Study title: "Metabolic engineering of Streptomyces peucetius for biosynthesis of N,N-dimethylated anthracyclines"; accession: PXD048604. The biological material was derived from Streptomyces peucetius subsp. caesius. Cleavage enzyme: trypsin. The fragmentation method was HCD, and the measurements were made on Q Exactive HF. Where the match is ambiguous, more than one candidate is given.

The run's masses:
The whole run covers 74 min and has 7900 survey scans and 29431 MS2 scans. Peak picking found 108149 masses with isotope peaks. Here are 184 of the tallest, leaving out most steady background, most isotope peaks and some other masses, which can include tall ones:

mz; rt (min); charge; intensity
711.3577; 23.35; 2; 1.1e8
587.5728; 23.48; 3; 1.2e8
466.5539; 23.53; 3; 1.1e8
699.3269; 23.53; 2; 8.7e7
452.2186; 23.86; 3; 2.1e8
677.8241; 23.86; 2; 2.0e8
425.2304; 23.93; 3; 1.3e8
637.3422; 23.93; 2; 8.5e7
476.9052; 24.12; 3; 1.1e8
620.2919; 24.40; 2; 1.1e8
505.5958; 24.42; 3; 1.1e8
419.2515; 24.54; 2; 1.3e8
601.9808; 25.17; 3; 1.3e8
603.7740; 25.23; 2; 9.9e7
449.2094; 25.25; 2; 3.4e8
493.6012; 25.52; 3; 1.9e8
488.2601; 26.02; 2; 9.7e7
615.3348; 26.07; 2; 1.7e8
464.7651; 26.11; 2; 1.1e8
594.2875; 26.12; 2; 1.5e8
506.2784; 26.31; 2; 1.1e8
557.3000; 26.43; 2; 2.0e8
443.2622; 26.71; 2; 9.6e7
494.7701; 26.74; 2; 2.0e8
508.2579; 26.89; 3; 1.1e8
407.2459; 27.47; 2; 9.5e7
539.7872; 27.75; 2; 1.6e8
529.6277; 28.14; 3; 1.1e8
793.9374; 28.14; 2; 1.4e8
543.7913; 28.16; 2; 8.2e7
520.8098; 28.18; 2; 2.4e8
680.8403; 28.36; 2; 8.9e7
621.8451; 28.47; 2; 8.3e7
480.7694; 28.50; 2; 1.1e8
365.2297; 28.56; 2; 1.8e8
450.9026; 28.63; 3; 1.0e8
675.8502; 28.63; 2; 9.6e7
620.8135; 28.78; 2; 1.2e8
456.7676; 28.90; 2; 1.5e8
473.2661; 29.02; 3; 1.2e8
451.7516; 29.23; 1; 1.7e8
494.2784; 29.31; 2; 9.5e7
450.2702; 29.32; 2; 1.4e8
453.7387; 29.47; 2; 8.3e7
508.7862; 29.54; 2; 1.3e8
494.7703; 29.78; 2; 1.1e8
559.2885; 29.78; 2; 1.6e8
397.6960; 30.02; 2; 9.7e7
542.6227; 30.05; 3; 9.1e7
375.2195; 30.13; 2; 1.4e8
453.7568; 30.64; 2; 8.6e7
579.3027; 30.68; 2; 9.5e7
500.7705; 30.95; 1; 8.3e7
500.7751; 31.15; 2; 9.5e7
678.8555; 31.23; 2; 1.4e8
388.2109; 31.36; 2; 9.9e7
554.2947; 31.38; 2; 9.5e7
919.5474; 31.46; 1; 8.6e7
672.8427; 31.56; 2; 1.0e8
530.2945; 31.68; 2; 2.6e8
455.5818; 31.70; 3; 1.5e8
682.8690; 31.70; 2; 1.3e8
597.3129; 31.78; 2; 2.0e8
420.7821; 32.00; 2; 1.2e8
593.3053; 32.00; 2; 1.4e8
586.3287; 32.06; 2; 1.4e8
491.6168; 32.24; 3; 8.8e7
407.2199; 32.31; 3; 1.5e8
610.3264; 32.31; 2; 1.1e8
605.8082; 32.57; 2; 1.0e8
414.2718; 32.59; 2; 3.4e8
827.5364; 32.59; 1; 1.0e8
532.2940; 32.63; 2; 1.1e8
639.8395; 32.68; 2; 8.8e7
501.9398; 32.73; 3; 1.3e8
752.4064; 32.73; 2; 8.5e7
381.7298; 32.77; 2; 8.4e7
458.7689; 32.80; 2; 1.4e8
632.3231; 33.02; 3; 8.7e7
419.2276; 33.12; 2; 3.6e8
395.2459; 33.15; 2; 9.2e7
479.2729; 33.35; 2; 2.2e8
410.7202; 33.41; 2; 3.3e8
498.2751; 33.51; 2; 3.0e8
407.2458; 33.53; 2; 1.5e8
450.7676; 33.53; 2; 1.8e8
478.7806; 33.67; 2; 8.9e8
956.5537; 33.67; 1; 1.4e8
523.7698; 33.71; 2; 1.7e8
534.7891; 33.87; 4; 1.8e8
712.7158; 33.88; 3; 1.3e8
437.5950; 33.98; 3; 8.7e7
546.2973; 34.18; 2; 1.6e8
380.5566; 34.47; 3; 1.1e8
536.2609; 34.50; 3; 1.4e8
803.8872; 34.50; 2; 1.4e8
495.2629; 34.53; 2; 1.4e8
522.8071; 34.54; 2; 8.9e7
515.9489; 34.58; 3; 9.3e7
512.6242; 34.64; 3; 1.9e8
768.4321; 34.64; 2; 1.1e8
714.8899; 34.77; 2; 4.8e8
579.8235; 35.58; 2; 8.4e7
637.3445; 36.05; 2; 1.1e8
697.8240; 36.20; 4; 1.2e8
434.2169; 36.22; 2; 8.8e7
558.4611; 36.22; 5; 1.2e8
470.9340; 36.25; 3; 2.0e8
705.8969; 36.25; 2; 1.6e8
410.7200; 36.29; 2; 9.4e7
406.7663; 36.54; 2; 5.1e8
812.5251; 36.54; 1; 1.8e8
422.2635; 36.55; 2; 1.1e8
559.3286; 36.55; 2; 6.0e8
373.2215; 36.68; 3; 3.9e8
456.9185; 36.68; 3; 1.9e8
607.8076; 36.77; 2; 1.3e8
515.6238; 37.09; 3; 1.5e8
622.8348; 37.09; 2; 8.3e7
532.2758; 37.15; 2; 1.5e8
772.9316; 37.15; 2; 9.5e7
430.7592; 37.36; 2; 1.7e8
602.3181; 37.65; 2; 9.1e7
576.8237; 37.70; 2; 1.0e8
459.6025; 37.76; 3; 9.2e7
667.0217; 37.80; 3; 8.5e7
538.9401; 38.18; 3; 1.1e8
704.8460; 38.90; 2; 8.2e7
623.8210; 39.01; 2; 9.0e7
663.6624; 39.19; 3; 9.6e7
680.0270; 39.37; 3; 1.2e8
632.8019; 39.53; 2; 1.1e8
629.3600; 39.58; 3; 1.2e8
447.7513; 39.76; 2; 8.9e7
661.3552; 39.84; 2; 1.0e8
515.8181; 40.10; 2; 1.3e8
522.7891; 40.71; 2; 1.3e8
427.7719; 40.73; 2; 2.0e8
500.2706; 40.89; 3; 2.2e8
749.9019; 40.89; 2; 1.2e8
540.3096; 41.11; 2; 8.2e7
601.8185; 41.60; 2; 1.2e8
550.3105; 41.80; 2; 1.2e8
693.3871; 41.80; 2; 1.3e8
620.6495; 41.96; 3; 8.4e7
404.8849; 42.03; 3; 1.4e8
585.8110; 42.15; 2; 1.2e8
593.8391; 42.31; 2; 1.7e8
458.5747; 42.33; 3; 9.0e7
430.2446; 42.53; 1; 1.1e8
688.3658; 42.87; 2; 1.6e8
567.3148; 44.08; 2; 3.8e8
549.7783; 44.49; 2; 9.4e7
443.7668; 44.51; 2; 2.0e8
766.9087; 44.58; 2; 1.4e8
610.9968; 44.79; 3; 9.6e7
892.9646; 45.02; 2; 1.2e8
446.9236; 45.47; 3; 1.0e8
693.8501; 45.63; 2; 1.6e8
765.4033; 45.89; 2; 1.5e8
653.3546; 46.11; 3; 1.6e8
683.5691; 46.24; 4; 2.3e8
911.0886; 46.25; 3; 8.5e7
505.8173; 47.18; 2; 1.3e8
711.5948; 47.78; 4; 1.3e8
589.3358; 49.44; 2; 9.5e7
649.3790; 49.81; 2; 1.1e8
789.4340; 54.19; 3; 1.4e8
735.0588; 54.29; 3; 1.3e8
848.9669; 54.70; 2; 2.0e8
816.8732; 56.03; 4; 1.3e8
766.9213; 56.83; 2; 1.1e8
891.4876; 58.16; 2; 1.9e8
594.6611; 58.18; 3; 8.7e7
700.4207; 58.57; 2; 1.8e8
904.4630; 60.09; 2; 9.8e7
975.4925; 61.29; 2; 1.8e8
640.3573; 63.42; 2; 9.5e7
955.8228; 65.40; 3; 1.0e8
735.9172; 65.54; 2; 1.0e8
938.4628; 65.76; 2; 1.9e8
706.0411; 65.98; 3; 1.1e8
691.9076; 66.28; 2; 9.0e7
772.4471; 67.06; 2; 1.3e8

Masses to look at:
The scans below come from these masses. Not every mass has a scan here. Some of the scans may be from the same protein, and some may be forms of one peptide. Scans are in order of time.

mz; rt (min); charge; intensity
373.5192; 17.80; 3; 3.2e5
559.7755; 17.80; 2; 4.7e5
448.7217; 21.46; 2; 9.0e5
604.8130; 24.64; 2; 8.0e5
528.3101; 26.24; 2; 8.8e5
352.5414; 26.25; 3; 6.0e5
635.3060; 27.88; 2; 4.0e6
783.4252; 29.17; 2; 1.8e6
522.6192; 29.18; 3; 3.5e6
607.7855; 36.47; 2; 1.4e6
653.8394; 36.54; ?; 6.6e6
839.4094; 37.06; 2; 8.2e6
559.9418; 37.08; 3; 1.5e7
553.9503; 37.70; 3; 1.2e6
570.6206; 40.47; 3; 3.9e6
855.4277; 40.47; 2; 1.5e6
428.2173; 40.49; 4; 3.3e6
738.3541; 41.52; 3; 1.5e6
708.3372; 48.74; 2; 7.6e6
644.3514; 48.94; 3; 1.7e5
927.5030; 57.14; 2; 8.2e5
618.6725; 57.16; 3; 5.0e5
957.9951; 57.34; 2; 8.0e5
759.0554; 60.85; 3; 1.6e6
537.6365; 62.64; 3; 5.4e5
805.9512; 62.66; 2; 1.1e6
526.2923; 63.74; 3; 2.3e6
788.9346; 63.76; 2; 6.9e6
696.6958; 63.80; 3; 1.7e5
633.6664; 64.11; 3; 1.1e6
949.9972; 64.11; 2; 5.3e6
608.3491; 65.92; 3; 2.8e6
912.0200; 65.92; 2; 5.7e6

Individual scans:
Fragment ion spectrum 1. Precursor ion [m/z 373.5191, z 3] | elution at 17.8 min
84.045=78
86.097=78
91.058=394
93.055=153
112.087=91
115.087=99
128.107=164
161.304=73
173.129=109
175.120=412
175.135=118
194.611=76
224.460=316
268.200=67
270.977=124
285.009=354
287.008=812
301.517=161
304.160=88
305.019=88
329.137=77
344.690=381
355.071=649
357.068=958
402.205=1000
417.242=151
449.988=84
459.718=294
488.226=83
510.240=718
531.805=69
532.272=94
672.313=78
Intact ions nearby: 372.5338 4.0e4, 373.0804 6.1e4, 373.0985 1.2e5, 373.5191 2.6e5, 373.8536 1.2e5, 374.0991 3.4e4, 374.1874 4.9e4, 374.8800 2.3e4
Identified fragments:
ion	m/z
y1+ +R	175.120
y2+ +E	304.160
y3+ +L	417.242
y4+ +D	532.272
y5++ +R	344.690
y6++ +D	402.205
y7++ +D	459.718
y8++ +T	510.240
a2+	173.129
imm E-H2O	84.045
imm L/I	86.097
imm R-NH3	112.087
Hits: {"VTDDRDLER": 0.99}

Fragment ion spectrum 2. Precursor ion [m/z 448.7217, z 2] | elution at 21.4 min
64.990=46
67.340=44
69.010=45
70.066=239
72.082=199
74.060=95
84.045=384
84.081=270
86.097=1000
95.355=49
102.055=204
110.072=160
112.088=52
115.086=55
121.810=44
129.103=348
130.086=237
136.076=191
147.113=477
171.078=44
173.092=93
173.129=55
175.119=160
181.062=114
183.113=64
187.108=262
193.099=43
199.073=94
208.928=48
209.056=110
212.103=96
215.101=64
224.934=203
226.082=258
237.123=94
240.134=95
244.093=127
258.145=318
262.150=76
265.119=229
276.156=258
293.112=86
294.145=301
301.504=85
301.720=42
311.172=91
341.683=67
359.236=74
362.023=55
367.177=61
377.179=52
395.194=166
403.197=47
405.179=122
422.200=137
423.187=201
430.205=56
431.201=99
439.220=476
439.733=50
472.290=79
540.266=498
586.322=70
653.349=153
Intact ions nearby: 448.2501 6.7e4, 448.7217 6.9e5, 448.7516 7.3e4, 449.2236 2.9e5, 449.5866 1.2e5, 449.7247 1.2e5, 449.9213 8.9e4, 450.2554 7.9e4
Identified fragments:
ion	m/z
y1+ +K	147.113
y2+ +E	276.156
y3+ +Y	439.220
y4+ +T	540.266
y5+ +L	653.349
b2+ +EN	244.093
y1-H2O+	129.103
y1-NH3+	130.086
y2-H2O+	258.145
b2-H2O+	226.082
a1+	102.055
int(TY-CO)	237.123
int(TY)	265.119
int(YE)	293.112
imm T	74.060
imm E-H2O	84.045
imm K-NH3	84.081
imm L/I	86.097
imm Y	136.076
Hits: {"ENLTYEK": 0.99}

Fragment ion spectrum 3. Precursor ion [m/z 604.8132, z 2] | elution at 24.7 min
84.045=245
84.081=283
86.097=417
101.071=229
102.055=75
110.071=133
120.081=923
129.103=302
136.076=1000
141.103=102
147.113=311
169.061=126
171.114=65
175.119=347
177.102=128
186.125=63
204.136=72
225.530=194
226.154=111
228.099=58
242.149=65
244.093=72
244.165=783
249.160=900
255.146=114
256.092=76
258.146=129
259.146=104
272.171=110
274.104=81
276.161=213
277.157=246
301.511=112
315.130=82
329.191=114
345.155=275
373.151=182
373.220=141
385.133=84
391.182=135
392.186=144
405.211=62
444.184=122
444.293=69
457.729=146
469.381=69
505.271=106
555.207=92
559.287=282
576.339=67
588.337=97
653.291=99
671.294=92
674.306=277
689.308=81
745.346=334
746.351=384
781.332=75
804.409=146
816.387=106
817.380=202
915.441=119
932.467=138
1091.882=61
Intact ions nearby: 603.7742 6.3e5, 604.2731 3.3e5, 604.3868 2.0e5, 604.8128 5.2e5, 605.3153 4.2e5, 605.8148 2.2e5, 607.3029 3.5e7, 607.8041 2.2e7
Identified fragments:
ion	m/z
y1+ +K	147.113
y2+ +P	244.165
y6+	588.337
y8+ +TD	804.409
y9+ +Q	932.467
b2+ +YI	277.157
b3+ +Q	405.211
y1-H2O+	129.103
y2-H2O+	226.154
y9-NH3+	915.441
y9-H2O++	457.729
b2-H2O+	259.146
a2+	249.160
int(TDG-H2O)	256.092
int(TDG)	274.104
imm Q-NH3	84.045
imm K-NH3	84.081
imm L/I	86.097
imm Q	101.071
imm Y	136.076
Hits: {"YIQTDGSTVPK": 0.99}
Likely also present: EGGFAADGETPR (2+), giving y1+ 175.119, b3+ 244.093, y2+ 272.171, y3+ 373.220, y5+ 559.287, y6+ 674.306, y7+ 745.346, y8+ 816.387

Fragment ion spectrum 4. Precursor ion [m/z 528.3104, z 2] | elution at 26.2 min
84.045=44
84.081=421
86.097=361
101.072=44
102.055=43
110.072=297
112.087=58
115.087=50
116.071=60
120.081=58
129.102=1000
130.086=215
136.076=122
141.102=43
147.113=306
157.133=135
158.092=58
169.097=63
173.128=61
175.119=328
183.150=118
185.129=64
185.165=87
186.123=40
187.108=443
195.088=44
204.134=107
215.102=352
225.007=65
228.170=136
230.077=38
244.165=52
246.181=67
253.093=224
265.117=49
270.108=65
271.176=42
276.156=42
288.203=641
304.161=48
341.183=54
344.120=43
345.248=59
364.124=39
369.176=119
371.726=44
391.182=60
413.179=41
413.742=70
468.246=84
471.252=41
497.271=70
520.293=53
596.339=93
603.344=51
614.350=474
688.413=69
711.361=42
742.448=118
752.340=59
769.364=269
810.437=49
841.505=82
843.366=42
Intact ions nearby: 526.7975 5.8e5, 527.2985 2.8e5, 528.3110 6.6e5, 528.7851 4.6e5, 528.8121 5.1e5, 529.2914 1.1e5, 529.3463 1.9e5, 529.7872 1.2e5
Identified fragments:
ion	m/z
y1+ +K	147.113
y2+ +V	246.181
y3+ +V	345.248
y6+ +PGD	614.350
y7+ +K	742.448
y7++	371.726
b2+ +DV	215.102
b6+	596.339
b7+ +D	711.361
b8+ +V	810.437
y1-H2O+	129.102
y1-NH3+	130.086
y2-H2O+	228.170
a2+	187.108
int(PGD)	270.108
int(PGDV)	369.176
int(PGDVV)	468.246
imm K-NH3	84.081
Hits: {"DVVKPGDVVK": 0.99}

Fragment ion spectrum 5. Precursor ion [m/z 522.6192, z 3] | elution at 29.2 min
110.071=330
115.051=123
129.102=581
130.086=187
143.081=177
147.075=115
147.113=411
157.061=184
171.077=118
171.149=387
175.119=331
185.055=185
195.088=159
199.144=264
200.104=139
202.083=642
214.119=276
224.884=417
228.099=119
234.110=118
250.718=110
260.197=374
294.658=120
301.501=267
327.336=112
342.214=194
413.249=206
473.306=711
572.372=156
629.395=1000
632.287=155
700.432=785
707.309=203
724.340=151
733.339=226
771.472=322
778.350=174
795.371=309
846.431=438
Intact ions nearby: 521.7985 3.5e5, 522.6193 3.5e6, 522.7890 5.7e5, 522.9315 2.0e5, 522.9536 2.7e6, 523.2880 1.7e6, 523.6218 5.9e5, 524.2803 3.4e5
Identified fragments:
ion	m/z
y1+ +K	147.113
y2+ +I	260.197
y5+ +GGV	473.306
y6+ +V	572.372
y7+ +G	629.395
y8+ +A	700.432
y9+ +A	771.472
b2+ +SN	202.083
b7+	724.340
b8+ +A	795.371
y1-H2O+	129.102
y1-NH3+	130.086
y10-NH3++	413.249
b2-NH3+	185.055
b7-NH3+	707.309
b8-NH3+	778.350
int(GG)	115.051
int(AA)	143.081
int(GH)	195.088
int(QA)	200.104
int(AAA)	214.119
imm H	110.071
Hits: {"SNIGHSQAAAGVGGVIK": 0.90, "SNLGHSQAAAGVGGVIK": 0.05}
The sequence fits with Ile and with Leu.

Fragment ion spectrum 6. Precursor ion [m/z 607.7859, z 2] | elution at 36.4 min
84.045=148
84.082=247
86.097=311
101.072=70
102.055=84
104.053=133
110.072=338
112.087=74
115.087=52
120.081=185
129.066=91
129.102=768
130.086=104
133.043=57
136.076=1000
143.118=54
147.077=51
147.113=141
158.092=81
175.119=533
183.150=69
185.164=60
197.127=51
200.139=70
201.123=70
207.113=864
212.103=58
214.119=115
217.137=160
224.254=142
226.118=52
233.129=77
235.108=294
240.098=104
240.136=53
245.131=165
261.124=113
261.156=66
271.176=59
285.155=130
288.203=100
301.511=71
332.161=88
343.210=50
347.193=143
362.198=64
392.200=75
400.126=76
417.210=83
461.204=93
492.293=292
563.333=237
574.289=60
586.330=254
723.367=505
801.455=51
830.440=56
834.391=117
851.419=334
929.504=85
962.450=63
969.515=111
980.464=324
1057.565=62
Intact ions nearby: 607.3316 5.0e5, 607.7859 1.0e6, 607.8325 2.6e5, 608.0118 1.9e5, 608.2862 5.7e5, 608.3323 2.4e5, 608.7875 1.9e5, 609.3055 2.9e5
Identified fragments:
ion	m/z
y1+ +R	175.119
y2+ +L	288.203
y4+ +GF	492.293
y5+ +A	563.333
y6+ +C(cam)	723.367
y7+ +Q	851.419
y8+ +E	980.464
b2+ +AY	235.108
y1-NH3+	158.092
y2-NH3+	271.176
y7-NH3+	834.391
y8-H2O+	962.450
a2+	207.113
int(AG)	129.066
imm E-H2O	84.045
imm L/I	86.097
imm Q	101.072
imm E	102.055
imm R-NH3	112.087
imm F	120.081
imm C(cam)	133.043
imm Y	136.076
Hits: {"AYEQC(cam)AGFLR": 0.99}

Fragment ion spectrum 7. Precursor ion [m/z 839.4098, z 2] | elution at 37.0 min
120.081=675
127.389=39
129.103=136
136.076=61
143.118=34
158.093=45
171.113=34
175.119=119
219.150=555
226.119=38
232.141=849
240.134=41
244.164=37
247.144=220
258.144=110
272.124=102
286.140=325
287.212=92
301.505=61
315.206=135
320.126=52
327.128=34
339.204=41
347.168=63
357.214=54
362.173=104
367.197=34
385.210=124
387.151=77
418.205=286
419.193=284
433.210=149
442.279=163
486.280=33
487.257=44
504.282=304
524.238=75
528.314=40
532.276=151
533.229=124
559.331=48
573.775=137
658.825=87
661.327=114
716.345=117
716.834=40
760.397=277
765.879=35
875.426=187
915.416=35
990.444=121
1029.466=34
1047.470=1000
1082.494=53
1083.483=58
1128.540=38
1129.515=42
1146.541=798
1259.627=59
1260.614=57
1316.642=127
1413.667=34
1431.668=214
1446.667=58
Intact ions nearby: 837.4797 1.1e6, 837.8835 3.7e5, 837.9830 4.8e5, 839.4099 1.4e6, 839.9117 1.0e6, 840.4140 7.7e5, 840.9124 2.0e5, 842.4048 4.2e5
Identified fragments:
ion	m/z
y1+ +R	175.119
y2+ +G	232.141
y3+ +D	347.168
y4+ +A	418.205
y5+ +D	533.229
y6+ +K	661.327
y7+ +V	760.397
y8+ +D	875.426
y9+ +D	990.444
y10+ +G	1047.470
y10++	524.238
y11+ +V	1146.541
y11++	573.775
y12+ +I	1259.627
y13+ +G	1316.642
y13++	658.825
y14+ +D	1431.668
y14++	716.345
y15++ +V	765.879
b2+ +FV	247.144
b3+ +D	362.173
b4+ +G	419.193
b5+ +I	532.276
b12+	1260.614
b14+ +AD	1446.667
y1-NH3+	158.093
y10-H2O+	1029.466
y11-NH3+	1129.515
y14-H2O+	1413.667
a2+	219.150
a5+	504.282
int(GI-CO)	143.118
int(GI)	171.113
int(VDG)	272.124
int(DGI)	286.140
int(VDGI)	385.210
int(VGDD)	387.151
imm F	120.081
Hits: {"FVDGIVGDDVKDADGR": 0.99}

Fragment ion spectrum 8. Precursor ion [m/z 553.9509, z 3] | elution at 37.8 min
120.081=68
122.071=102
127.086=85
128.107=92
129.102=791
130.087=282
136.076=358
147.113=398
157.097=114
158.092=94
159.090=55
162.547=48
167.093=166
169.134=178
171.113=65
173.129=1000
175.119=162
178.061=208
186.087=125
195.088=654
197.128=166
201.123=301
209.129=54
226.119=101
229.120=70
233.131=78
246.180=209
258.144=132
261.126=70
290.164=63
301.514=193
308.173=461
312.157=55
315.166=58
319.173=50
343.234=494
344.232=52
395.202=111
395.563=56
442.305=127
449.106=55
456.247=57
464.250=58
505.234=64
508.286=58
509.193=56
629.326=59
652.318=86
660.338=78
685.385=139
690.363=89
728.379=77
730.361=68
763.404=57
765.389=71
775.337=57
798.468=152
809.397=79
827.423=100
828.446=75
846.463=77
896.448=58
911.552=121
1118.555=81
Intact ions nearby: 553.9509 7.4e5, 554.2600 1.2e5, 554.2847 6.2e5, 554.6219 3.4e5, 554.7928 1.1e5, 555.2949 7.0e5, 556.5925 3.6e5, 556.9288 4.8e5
Identified fragments:
ion	m/z
y1+ +K	147.113
y2+ +V	246.180
y6+	690.363
y7+ +H	827.423
y9+ +YQ	1118.555
y11++ +GQ	652.318
y13++ +GV	730.361
b2+ +SI	201.123
b3+ +G	258.144
y1-H2O+	129.102
y1-NH3+	130.087
a2+	173.129
imm Y	136.076
Hits: {"SIGVGQYQHDLSEVK": 0.99}

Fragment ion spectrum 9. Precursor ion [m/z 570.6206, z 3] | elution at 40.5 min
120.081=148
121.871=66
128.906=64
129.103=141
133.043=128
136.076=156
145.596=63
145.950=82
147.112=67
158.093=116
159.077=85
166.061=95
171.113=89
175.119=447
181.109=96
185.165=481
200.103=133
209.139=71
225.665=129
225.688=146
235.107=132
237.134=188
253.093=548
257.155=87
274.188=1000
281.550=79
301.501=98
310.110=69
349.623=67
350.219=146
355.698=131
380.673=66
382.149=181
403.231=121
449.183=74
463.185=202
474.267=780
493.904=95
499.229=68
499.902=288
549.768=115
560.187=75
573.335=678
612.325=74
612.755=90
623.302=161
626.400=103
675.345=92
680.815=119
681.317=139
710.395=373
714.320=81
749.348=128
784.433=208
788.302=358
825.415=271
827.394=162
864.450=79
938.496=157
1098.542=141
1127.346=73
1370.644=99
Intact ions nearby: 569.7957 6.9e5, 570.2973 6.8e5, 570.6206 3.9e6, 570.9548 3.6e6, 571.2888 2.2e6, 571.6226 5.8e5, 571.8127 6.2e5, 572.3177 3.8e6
Identified fragments:
ion	m/z
y1+ +R	175.119
y2+ +V	274.188
y3+ +E	403.231
y4+ +A	474.267
y5+ +V	573.335
y6+ +H	710.395
y6++	355.698
y7+ +D	825.415
y8+ +L	938.496
y9+ +C(cam)	1098.542
y9++	549.768
y10++ +F	623.302
y11++ +D	680.815
y12++ +H	749.348
y12+++	499.902
b3+ +LVH	350.219
b5+ +DF	612.325
y1-NH3+	158.093
a2+	185.165
int(VA)	171.113
int(VH-CO)	209.139
int(VH)	237.134
int(HD)	253.093
int(VHDF)	499.229
imm F	120.081
imm C(cam)	133.043
y11++ iso1	681.317
Hits: {"LVHDFC(cam)LDHVAEVR": 0.99}

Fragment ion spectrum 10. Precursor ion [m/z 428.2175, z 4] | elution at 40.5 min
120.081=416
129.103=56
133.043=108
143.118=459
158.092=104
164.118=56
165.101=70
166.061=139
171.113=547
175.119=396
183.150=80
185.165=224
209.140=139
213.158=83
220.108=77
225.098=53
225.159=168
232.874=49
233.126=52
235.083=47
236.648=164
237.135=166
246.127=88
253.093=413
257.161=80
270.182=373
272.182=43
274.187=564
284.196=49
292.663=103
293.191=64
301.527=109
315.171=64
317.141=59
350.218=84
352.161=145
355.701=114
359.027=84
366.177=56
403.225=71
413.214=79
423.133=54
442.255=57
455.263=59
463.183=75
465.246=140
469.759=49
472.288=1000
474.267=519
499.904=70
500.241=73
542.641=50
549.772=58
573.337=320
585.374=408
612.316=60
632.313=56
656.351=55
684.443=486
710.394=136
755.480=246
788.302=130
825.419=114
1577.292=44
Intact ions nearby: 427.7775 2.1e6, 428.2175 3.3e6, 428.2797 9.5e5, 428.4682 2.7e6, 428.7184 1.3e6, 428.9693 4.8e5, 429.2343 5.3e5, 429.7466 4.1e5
Same neutral mass as scan 9, at another charge and at about the same time. The peaks in common include that scan's y3+, y4+, y5+, y6+, y6++, y7+, y9++ and y12+++.
Identified fragments:
ion	m/z
y1+ +R	175.119
y2+ +V	274.187
y3+ +E	403.225
y4+ +A	474.267
y5+ +V	573.337
y6+ +H	710.394
y6++	355.701
y7+ +D	825.419
y7++	413.214
y8++ +L	469.759
y9++ +C(cam)	549.772
y12+++ +HDF	499.904
b2+ +LV	213.158
b3+ +H	350.218
b4+ +D	465.246
b4++	233.126
b5+ +F	612.316
y1-NH3+	158.092
y2-NH3+	257.161
a2+	185.165
int(VHD)	352.161
int(LDH)	366.177
int(DFC(cam))	423.133
imm F	120.081
imm C(cam)	133.043
y12+++ iso1	500.241
Hits: {"LVHDFC(cam)LDHVAEVR": 0.99}
Likely also present: VAVLPLSR (2+), giving b2+ 171.113, b3+ 270.182, y4+ 472.288, y5+ 585.374, y6+ 684.443, y7+ 755.480

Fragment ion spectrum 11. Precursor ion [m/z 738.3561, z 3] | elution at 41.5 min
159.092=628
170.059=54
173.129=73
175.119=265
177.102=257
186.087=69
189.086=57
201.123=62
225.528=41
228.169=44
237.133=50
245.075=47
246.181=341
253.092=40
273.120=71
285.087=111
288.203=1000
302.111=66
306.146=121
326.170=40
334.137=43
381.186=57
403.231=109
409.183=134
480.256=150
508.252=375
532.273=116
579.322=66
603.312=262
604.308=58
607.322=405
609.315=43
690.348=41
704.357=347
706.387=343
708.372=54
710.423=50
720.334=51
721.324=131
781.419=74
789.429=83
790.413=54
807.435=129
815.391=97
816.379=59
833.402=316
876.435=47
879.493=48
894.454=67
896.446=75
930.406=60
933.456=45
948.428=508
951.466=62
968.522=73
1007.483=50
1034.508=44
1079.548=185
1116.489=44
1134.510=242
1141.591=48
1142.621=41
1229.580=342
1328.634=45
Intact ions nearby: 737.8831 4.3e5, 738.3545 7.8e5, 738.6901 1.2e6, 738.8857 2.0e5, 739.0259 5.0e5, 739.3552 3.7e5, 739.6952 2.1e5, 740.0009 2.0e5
Identified fragments:
ion	m/z
y1+ +R	175.119
y2+ +I	288.203
y3+ +D	403.231
y4+ +E	532.273
y5+ +A	603.312
y6+ +T	704.357
y7+ +E	833.402
y8+ +D	948.428
y9+ +W	1134.510
b4+	409.183
b5+ +V	508.252
b6+ +V	607.322
b7+ +V	706.387
b8+ +T	807.435
b11+ +SGQ	1079.548
y7-H2O+	815.391
y7-NH3+	816.379
y9-H2O+	1116.489
b8-H2O+	789.429
a4+	381.186
a5+	480.256
a6+	579.322
int(VT-CO)	173.129
int(GQ)	186.087
int(TS)	189.086
int(VT)	201.123
int(HV)	237.133
int(DE)	245.075
int(DH)	253.092
int(SGQ)	273.120
imm W	159.092
Hits: {"VGDHVVVTSGQWDETAEDIR": 0.99}

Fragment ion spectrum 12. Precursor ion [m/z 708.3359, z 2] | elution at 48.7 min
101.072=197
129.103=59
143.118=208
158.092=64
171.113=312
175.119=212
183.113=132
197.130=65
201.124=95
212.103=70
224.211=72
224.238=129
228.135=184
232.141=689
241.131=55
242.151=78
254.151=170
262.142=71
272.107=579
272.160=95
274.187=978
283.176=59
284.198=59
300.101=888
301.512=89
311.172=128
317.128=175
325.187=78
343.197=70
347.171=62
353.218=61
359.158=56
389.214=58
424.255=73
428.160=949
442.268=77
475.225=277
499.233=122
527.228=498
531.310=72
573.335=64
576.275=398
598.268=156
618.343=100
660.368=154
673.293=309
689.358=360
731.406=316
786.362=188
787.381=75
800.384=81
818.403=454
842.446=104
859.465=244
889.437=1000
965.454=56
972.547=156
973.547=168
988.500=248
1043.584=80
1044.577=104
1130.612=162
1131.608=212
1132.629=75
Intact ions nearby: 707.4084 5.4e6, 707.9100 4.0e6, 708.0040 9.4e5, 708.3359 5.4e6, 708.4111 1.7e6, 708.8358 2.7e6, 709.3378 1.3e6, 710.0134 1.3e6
Identified fragments:
ion	m/z
y1+ +R	175.119
y2+ +G	232.141
y3+ +D	347.171
y5+ +GA	475.225
y6+ +T	576.275
y7+ +I	689.358
y8+ +E	818.403
y9+ +A	889.437
y10+ +V	988.500
b3+ +C(pyrocam)GV	300.101
b4+ +Q	428.160
b5+ +V	527.228
b6+ +A	598.268
y1-NH3+	158.092
y8-H2O+	800.384
a3+	272.107
a5+	499.233
int(VA-CO)	143.118
int(VA)	171.113
int(VQ)	228.135
int(ITG-H2O)	254.151
int(ITG)	272.160
int(ITGA)	343.197
imm Q	101.072
Hits: {"C(pyrocam)GVQVAEITGADGR": 0.70}

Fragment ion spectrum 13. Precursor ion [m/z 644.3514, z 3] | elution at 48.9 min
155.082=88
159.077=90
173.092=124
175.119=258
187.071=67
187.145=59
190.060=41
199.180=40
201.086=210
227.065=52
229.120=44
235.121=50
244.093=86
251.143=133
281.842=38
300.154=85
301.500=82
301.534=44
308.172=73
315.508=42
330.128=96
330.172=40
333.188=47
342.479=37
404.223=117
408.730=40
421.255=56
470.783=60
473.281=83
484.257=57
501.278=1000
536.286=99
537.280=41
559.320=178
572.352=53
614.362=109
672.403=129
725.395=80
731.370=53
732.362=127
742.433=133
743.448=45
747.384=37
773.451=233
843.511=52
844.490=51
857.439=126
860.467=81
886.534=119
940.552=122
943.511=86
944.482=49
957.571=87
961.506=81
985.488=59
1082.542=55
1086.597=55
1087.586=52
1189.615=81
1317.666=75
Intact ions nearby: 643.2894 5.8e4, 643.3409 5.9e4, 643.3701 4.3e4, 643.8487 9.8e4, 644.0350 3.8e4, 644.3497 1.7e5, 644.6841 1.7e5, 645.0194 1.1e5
Identified fragments:
ion	m/z
y1+ +R	175.119
y3+ +GT	333.188
y4+ +A	404.223
y5+ +P	501.278
y5++	251.143
y6+ +L	614.362
y7+ +Q	742.433
y8+ +D	857.439
b2+ +DA	187.071
b3+ +L	300.154
b5+ +VH	536.286
b8+ +PGG	747.384
b9+ +L	860.467
b10+ +T	961.506
b12+ +LD	1189.615
b13+ +Q	1317.666
y5-NH3+	484.257
y7-NH3+	725.395
b6-H2O++	308.172
b10-H2O+	943.511
a2+	159.077
int(PG)	155.082
int(LD)	229.120
int(DQ)	244.093
int(ALVH)	421.255
Hits: {"DALVHPGGLTLDQLPAGTR": 0.99}
Likely also present: AEEALTLGLVDR (2+), giving b2+ 201.086, b3+ 330.128, y5+ 559.320, y6+ 672.403, y7+ 773.451, y8+ 886.534, y9+ 957.571

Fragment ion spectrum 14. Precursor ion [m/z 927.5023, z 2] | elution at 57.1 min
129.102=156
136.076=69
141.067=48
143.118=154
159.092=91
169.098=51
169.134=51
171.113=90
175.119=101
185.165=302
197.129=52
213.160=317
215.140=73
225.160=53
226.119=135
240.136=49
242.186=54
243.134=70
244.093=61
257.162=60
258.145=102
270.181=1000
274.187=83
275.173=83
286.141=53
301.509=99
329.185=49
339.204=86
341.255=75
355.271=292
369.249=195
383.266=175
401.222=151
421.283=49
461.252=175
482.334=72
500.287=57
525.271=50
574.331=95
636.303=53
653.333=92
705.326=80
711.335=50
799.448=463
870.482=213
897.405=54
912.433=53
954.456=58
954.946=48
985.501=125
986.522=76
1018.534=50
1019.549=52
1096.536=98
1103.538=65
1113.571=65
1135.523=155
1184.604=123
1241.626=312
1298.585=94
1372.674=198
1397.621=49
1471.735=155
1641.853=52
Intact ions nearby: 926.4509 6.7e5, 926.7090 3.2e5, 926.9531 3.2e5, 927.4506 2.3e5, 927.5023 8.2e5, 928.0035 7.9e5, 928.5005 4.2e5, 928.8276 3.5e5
Identified fragments:
ion	m/z
y2+ +QK	275.173
y3+ +W	461.252
y4+ +L	574.331
y6+ +PQ	799.448
y7+ +A	870.482
y8+ +D	985.501
y9+ +Q	1113.571
y10+ +A	1184.604
y11+ +G	1241.626
y12+ +M	1372.674
y13+ +V	1471.735
y15+ +GI	1641.853
b2+ +IV	213.160
b3+ +G	270.181
b4+ +I	383.266
b5+ +V	482.334
y1-H2O+	129.102
y2-H2O+	257.162
y2-NH3+	258.145
y9-NH3+	1096.536
a2+	185.165
a3+	242.186
a4+	355.271
int(GI-CO)	143.118
int(AP)	169.098
int(GI)	171.113
int(PQ)	226.119
int(QD)	244.093
int(PQL)	339.204
int(VGIV)	369.249
int(GIVM)	401.222
imm W	159.092
Hits: {"IVGIVMGAQDAPQLWQK": 0.99}

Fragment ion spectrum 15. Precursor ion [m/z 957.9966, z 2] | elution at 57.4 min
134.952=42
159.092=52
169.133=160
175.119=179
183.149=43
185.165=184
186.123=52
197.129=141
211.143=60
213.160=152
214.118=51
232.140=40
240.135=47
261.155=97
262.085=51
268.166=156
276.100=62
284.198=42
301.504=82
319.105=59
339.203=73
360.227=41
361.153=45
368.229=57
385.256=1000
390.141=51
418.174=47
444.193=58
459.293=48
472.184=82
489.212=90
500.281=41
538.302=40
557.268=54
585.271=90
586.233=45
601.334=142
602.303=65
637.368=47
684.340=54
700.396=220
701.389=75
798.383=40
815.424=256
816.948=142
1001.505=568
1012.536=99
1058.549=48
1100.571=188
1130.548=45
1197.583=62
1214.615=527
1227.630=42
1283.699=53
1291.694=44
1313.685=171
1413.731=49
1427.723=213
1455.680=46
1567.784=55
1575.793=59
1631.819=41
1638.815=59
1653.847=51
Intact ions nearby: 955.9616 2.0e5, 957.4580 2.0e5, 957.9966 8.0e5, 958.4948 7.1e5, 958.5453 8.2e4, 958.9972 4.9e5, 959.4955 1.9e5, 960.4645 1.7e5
Identified fragments:
ion	m/z
y1+ +R	175.119
y3+ +PI	385.256
y4+ +D	500.281
y5+ +T	601.334
y6+ +V	700.396
y7+ +D	815.424
y8+ +W	1001.505
y10+ +NV	1214.615
y11+ +V	1313.685
y12+ +N	1427.723
b2+ +VL	213.160
b3+ +A	284.198
b6+ +GM(ox)N	602.303
b10+	1100.571
y3-NH3+	368.229
y14-CH4SO+	1567.784
y15-CH4SO+	1638.815
b6-CH4SO+	538.302
b6-NH3+	585.271
b7-CH4SO+	637.368
b7-NH3+	684.340
b8-NH3+	798.383
b11-H2O+	1197.583
a2+	185.165
int(PI-CO)	183.149
int(NV-CO)	186.123
int(PI)	211.143
int(NV)	214.118
int(M(ox)N)	262.085
int(AGM(ox))	276.100
int(GM(ox)N)	319.105
int(M(ox)NV)	361.153
int(GM(ox)NV)	418.174
imm W	159.092
Hits: {"VLAGM(ox)NVNVWDVTDPIR": 0.99}

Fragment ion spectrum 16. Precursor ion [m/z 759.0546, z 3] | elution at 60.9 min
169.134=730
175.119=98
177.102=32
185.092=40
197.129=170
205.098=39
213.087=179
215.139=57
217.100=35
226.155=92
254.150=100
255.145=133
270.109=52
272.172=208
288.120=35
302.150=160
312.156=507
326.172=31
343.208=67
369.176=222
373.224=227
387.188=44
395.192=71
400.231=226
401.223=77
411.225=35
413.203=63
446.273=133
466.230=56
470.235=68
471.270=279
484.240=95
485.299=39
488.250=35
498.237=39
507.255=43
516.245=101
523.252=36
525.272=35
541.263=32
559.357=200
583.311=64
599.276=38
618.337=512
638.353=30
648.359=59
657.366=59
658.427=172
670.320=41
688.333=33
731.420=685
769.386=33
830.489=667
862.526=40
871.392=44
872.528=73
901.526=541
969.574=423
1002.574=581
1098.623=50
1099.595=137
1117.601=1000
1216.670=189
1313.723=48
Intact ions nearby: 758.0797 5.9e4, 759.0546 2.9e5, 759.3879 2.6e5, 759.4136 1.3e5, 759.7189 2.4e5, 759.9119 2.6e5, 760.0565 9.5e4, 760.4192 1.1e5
Identified fragments:
ion	m/z
y1+ +R	175.119
y4+ +SIA	446.273
y5+ +L	559.357
y6+ +V	658.427
y8+ +DV	872.528
y9+ +P	969.574
y10+ +E	1098.623
b5-H2O+	525.272
b6-H2O+	638.353
a2+	215.139
Hits: {"ELAQTIADDGYEPDVVLSIAR": 0.90}

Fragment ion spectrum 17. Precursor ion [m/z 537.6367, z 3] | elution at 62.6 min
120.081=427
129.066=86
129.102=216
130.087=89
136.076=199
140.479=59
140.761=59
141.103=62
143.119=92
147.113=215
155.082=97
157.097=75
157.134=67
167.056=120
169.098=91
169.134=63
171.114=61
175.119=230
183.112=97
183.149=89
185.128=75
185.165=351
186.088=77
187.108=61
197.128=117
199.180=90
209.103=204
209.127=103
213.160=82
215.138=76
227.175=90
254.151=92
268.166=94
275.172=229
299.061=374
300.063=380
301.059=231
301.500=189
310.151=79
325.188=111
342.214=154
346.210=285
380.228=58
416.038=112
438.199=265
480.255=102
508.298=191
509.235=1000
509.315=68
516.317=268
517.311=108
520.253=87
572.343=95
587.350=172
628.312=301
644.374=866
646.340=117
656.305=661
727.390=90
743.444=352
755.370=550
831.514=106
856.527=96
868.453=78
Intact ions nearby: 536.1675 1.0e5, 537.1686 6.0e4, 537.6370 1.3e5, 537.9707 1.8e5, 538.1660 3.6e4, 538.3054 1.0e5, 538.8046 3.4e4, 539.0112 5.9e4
Identified fragments:
ion	m/z
y1+ +K	147.113
y3+ +GA	275.172
y4+ +A	346.210
y6+ +GL	516.317
y7+ +A	587.350
y8+ +G	644.374
y9+ +V	743.444
y10+ +I	856.527
b2+ +PA	169.098
y1-H2O+	129.102
y1-NH3+	130.087
a2+	141.103
int(GAG)	186.088
imm Y	136.076
Hits: {"PAHNAYVIVGAGLAGAK as its M+2 isotope": 0.99}

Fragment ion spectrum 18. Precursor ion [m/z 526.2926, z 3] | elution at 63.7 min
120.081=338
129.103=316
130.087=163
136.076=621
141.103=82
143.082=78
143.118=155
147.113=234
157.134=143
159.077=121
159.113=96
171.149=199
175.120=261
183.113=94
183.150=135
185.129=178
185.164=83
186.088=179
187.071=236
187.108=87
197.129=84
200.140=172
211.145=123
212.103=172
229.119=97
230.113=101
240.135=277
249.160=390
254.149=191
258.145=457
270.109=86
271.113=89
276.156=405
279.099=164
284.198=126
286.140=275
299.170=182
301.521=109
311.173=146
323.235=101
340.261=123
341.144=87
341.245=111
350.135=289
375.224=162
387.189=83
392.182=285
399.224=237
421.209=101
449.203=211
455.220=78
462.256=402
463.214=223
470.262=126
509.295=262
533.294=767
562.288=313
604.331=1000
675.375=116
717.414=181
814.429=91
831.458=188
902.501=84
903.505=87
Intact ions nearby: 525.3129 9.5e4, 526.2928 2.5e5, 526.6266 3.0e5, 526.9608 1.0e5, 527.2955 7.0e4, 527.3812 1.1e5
Identified fragments:
ion	m/z
y1+ +K	147.113
y2+ +E	276.156
y3+ +V	375.224
y4+ +S	462.256
y5+ +A	533.294
y6+ +A	604.331
y7+ +L	717.414
y8+ +N	831.458
y9+ +A	902.501
b3+ +IYD	392.182
b4+ +A	463.214
b5+ +V	562.288
b6+ +L	675.375
y1-H2O+	129.103
y1-NH3+	130.087
y2-H2O+	258.145
y8-NH3+	814.429
a2+	249.160
int(AA)	143.082
int(LA-CO)	157.134
int(AS)	159.077
int(SV-CO)	159.113
int(LA)	185.129
int(AN)	186.088
int(DA)	187.071
int(SV)	187.108
int(AAS-H2O)	212.103
int(VE)	229.119
int(AAS)	230.113
int(YD)	279.099
int(AVL)	284.198
int(DAV)	286.140
int(LAN)	299.170
int(YDA)	350.135
int(ASVE)	387.189
int(DAVL)	399.224
int(YDAV)	449.203
imm Y	136.076
y9+ iso1	903.505
Hits: {"IYDAVLANLAASVEK": 0.99}

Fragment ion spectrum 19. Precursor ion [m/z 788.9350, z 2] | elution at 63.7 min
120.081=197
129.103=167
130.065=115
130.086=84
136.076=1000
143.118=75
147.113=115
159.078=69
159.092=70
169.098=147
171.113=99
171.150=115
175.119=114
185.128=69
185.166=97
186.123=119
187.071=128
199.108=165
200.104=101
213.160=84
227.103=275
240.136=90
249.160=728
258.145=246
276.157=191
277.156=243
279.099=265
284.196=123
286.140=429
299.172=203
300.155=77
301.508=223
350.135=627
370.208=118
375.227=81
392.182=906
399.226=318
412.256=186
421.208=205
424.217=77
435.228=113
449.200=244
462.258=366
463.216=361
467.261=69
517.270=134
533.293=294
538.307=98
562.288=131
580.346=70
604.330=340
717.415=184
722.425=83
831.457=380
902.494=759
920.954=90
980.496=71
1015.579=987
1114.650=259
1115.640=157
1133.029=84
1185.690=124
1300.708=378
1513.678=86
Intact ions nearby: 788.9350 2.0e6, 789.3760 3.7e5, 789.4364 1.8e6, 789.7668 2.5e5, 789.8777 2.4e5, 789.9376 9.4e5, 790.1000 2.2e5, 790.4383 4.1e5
The same neutral mass as scan 18, in a different charge state and at about the same time. Recurring here: scan 18's y2+, y3+, y4+, y5+, y6+, y7+, y8+ and y9+.
Identified fragments:
ion	m/z
y1+ +K	147.113
y2+ +E	276.157
y3+ +V	375.227
y4+ +S	462.258
y5+ +A	533.293
y6+ +A	604.330
y7+ +L	717.415
y8+ +N	831.457
y9+ +A	902.494
y10+ +L	1015.579
y11+ +V	1114.650
y12+ +A	1185.690
y13+ +D	1300.708
b2+ +IY	277.156
b3+ +D	392.182
b4+ +A	463.216
b5+ +V	562.288
y1-H2O+	129.103
y1-NH3+	130.086
y2-H2O+	258.145
a2+	249.160
int(AV-CO)	143.118
int(AS)	159.078
int(AV)	171.113
int(LA)	185.128
int(VL-CO)	185.166
int(DA)	187.071
int(VL)	213.160
int(YD)	279.099
int(AVL)	284.196
int(DAV)	286.140
int(LAN)	299.172
int(YDA)	350.135
int(ANLA)	370.208
int(DAVL)	399.226
int(LANL)	412.256
int(YDAV)	449.200
imm Y	136.076
Hits: {"IYDAVLANLAASVEK": 0.99}

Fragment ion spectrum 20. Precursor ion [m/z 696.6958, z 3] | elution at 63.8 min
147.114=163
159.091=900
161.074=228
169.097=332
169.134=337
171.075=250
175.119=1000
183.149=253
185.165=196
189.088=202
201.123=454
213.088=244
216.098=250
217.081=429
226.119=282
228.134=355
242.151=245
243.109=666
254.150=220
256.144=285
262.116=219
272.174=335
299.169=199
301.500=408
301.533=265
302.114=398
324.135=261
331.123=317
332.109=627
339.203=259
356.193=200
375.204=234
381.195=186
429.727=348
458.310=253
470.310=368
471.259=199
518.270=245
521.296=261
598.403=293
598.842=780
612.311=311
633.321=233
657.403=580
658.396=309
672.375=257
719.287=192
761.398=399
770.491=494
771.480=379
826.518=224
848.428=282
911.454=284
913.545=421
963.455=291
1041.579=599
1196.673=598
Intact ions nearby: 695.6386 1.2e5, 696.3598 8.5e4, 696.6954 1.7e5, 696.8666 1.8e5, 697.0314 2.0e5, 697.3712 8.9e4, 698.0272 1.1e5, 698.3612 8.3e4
Identified fragments:
ion	m/z
y1+ +R	175.119
y4+ +PVV	470.310
y5+ +K	598.403
y7+ +VE	826.518
y8+ +S	913.545
y10+ +PW	1196.673
y10++	598.842
y11++ +F	672.375
b2+ +TD	217.081
b3+ +D	332.109
a2+	189.088
int(INF)	375.204
imm W	159.091
Hits: {"TDDWINFPWSVEKPVVR": 0.90}

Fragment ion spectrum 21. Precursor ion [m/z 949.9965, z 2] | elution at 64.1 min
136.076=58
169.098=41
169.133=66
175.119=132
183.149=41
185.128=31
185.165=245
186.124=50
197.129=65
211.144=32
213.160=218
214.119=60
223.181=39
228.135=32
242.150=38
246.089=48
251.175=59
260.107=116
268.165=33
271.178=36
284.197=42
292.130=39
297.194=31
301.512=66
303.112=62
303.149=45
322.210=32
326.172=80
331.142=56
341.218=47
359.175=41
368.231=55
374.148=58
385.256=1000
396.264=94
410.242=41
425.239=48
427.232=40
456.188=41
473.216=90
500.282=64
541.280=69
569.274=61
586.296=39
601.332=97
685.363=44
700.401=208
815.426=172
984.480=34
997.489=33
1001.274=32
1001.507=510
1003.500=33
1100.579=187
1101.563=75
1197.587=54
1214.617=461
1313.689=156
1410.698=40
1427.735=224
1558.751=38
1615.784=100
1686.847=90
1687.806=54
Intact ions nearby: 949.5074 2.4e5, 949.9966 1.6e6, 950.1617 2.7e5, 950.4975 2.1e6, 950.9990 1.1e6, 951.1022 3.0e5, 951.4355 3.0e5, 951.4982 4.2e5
Compared with scan 15, this peptide measures about 16.00 Da lighter. Recurring here: scan 15's y4+, y5+, y6+, y7+, y8+, y10+, y11+ and y12+. Shifted by that mass: that scan's b6+ to 586.296.
Identified fragments:
ion	m/z
y1+ +R	175.119
y3+ +PI	385.256
y4+ +D	500.282
y5+ +T	601.332
y6+ +V	700.401
y7+ +D	815.426
y8+ +W	1001.507
y9+ +V	1100.579
y10+ +N	1214.617
y11+ +V	1313.689
y12+ +N	1427.735
y13+ +M	1558.751
y14+ +G	1615.784
y15+ +A	1686.847
b2+ +VL	213.160
b3+ +A	284.197
b4+ +G	341.218
b6+ +MN	586.296
b7+ +V	685.363
y2-NH3+	271.178
y3-NH3+	368.231
y8-NH3+	984.480
y10-NH3+	1197.587
y12-NH3+	1410.698
b6-NH3+	569.274
a2+	185.165
int(PI-CO)	183.149
int(LA)	185.128
int(NV-CO)	186.124
int(PI)	211.144
int(NV)	214.119
int(LAG)	242.150
int(MN)	246.089
int(AGM)	260.107
int(GMN)	303.112
int(DPI)	326.172
int(AGMN)	374.148
int(NVNV)	427.232
Hits: {"VLAGMNVNVWDVTDPIR": 0.99}

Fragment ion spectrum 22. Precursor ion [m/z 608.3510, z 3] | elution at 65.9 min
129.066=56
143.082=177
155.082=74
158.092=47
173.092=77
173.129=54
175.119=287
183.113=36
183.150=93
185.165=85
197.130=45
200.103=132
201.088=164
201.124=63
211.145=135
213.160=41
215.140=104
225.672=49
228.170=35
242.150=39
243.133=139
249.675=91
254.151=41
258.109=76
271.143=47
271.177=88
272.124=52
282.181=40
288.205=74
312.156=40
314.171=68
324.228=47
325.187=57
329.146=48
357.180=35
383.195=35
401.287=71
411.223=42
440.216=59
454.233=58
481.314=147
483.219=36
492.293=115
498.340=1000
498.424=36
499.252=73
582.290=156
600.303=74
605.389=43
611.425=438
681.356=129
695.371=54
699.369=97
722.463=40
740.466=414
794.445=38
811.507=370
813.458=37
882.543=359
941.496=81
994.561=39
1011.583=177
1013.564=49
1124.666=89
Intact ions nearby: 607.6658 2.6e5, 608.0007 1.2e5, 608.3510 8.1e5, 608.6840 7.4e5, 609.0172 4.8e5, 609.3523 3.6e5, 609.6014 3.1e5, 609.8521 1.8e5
Identified fragments:
ion	m/z
y1+ +R	175.119
y2+ +L	288.205
y3+ +L	401.287
y4+ +P	498.340
y4++	249.675
y5+ +L	611.425
y6+ +E	740.466
y7+ +A	811.507
y8+ +A	882.543
y9+ +E	1011.583
y10+ +L	1124.666
b2+ +AA	143.082
b3+ +G	200.103
b4+ +A	271.143
b6+ +EV	499.252
b7+ +T	600.303
b8+ +V	699.369
b10+ +LE	941.496
y1-NH3+	158.092
y2-NH3+	271.177
y4-NH3+	481.314
y6-H2O+	722.463
y9-NH3+	994.561
b7-H2O+	582.290
b8-H2O+	681.356
b9-H2O+	794.445
int(AG)	129.066
int(AE-CO)	173.092
int(VT-CO)	173.129
int(VT-H2O)	183.113
int(LP-CO)	183.150
int(VL-CO)	185.165
int(AE)	201.088
int(VT)	201.124
int(LP)	211.145
int(VL)	213.160
int(LE-CO)	215.140
int(LE)	243.133
int(GAE)	258.109
int(EAA)	272.124
int(LEA)	314.171
int(LPL)	324.228
int(AGAE)	329.146
int(GAEV)	357.180
int(AELP)	411.223
Hits: {"AAGAEVTVLEAAELPLLR": 0.99}

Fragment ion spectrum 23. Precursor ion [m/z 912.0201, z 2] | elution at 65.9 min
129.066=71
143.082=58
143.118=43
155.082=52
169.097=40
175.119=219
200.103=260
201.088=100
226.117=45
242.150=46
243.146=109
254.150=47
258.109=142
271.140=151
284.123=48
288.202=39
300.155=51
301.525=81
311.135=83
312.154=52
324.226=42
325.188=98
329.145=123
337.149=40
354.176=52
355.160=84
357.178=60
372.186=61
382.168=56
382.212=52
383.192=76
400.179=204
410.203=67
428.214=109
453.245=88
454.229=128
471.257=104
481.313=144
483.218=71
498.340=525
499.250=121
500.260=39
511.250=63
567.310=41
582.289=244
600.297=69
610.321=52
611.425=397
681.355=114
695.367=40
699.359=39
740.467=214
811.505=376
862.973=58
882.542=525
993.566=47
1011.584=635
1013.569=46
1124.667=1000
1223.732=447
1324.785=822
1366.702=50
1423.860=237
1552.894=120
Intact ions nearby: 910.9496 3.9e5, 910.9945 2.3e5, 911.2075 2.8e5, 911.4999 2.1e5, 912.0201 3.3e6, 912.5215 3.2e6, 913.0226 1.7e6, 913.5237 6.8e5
The same neutral mass as scan 22, in a different charge state and at about the same time. Shared peaks include scan 22's y2+, y4+, y5+, y6+, y7+, y8+, y9+ and y10+.
Identified fragments:
ion	m/z
y1+ +R	175.119
y2+ +L	288.202
y4+ +PL	498.340
y5+ +L	611.425
y6+ +E	740.467
y7+ +A	811.505
y8+ +A	882.542
y9+ +E	1011.584
y10+ +L	1124.667
y11+ +V	1223.732
y12+ +T	1324.785
y13+ +V	1423.860
y14+ +E	1552.894
b2+ +AA	143.082
b3+ +G	200.103
b4+ +A	271.140
b5+ +E	400.179
b6+ +V	499.250
b7+ +T	600.297
y4-NH3+	481.313
y9-H2O+	993.566
b5-H2O+	382.168
b7-H2O+	582.289
b8-H2O+	681.355
a4+	243.146
a5+	372.186
a6+	471.257
int(AG)	129.066
int(AE)	201.088
int(GAE)	258.109
int(AEV)	300.155
int(LPL)	324.226
int(AGAE)	329.145
int(GAEV)	357.178
Hits: {"AAGAEVTVLEAAELPLLR": 0.99}

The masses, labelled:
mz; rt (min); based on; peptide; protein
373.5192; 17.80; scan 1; VTDDRDLER; -
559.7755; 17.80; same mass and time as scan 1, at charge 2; VTDDRDLER; -
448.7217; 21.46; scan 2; ENLTYEK; Phosphoribosyltransferase (A0ABY6I8W2)
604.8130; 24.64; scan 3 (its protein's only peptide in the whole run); YIQTDGSTVPK; lpqB (rests on one peptide)
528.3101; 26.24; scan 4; DVVKPGDVVK; RNA-binding transcriptional accessory protein (A0ABY6IJ72)
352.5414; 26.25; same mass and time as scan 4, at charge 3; DVVKPGDVVK; RNA-binding transcriptional accessory protein (A0ABY6IJ72)
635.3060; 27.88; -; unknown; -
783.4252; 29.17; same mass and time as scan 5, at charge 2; SNIGHSQAAAGVGGVIK; -
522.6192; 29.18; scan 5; SNIGHSQAAAGVGGVIK; -
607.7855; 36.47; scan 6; AYEQC(cam)AGFLR; RNA-binding transcriptional accessory protein (A0ABY6IJ72)
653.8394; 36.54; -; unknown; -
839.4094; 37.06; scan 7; FVDGIVGDDVKDADGR; -
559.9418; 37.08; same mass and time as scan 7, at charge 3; FVDGIVGDDVKDADGR; -
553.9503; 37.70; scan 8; SIGVGQYQHDLSEVK; RNA-binding transcriptional accessory protein (A0ABY6IJ72)
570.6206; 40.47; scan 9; LVHDFC(cam)LDHVAEVR; Phosphoribosyltransferase (A0ABY6I8W2)
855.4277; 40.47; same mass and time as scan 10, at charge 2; LVHDFC(cam)LDHVAEVR; Phosphoribosyltransferase (A0ABY6I8W2)
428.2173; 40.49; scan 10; LVHDFC(cam)LDHVAEVR; Phosphoribosyltransferase (A0ABY6I8W2)
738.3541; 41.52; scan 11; VGDHVVVTSGQWDETAEDIR; -
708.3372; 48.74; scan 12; C(pyrocam)GVQVAEITGADGR (uncertain); FAD-dependent oxidoreductase (A0ABY6IJ51), if the peptide is right
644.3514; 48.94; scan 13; DALVHPGGLTLDQLPAGTR; -
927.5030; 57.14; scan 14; IVGIVMGAQDAPQLWQK; -
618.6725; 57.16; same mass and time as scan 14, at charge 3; IVGIVMGAQDAPQLWQK; -
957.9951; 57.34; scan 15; VLAGM(ox)NVNVWDVTDPIR; FAD-dependent oxidoreductase (A0ABY6IJ51)
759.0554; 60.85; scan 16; ELAQTIADDGYEPDVVLSIAR; Phosphoribosyltransferase (A0ABY6I8W2)
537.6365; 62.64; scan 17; PAHNAYVIVGAGLAGAK as its M+2 isotope; FAD-dependent oxidoreductase (A0ABY6IJ51)
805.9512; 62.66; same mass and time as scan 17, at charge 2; PAHNAYVIVGAGLAGAK as its M+2 isotope; FAD-dependent oxidoreductase (A0ABY6IJ51)
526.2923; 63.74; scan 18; IYDAVLANLAASVEK; -
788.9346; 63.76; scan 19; IYDAVLANLAASVEK; -
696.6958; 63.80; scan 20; TDDWINFPWSVEKPVVR; Phosphoribosyltransferase (A0ABY6I8W2)
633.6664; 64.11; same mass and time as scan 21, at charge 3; VLAGMNVNVWDVTDPIR; FAD-dependent oxidoreductase (A0ABY6IJ51)
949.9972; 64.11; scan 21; VLAGMNVNVWDVTDPIR; FAD-dependent oxidoreductase (A0ABY6IJ51)
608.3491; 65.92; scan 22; AAGAEVTVLEAAELPLLR; FAD-dependent oxidoreductase (A0ABY6IJ51)
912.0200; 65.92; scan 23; AAGAEVTVLEAAELPLLR; FAD-dependent oxidoreductase (A0ABY6IJ51)

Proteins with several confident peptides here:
- Scans 2, 9, 10, 16 and 20: 4 peptides of Phosphoribosyltransferase (OGH68_19510, A0ABY6I8W2). These scans cover residues 6-12, 19-39, 107-120 and 141-157 of its 165 residues.
- Scans 4, 6 and 8: 3 peptides of RNA-binding transcriptional accessory protein (OGH68_32745, A0ABY6IJ72). These scans cover residues 462-476, 544-553 and 691-700 of its 792 residues.
- Scans 15, 17, 21, 22 and 23: 3 peptides of FAD-dependent oxidoreductase (OGH68_33295, A0ABY6IJ51). These scans cover residues 2-18, 167-184 and 368-384 of its 409 residues. Scan 12 may belong here too.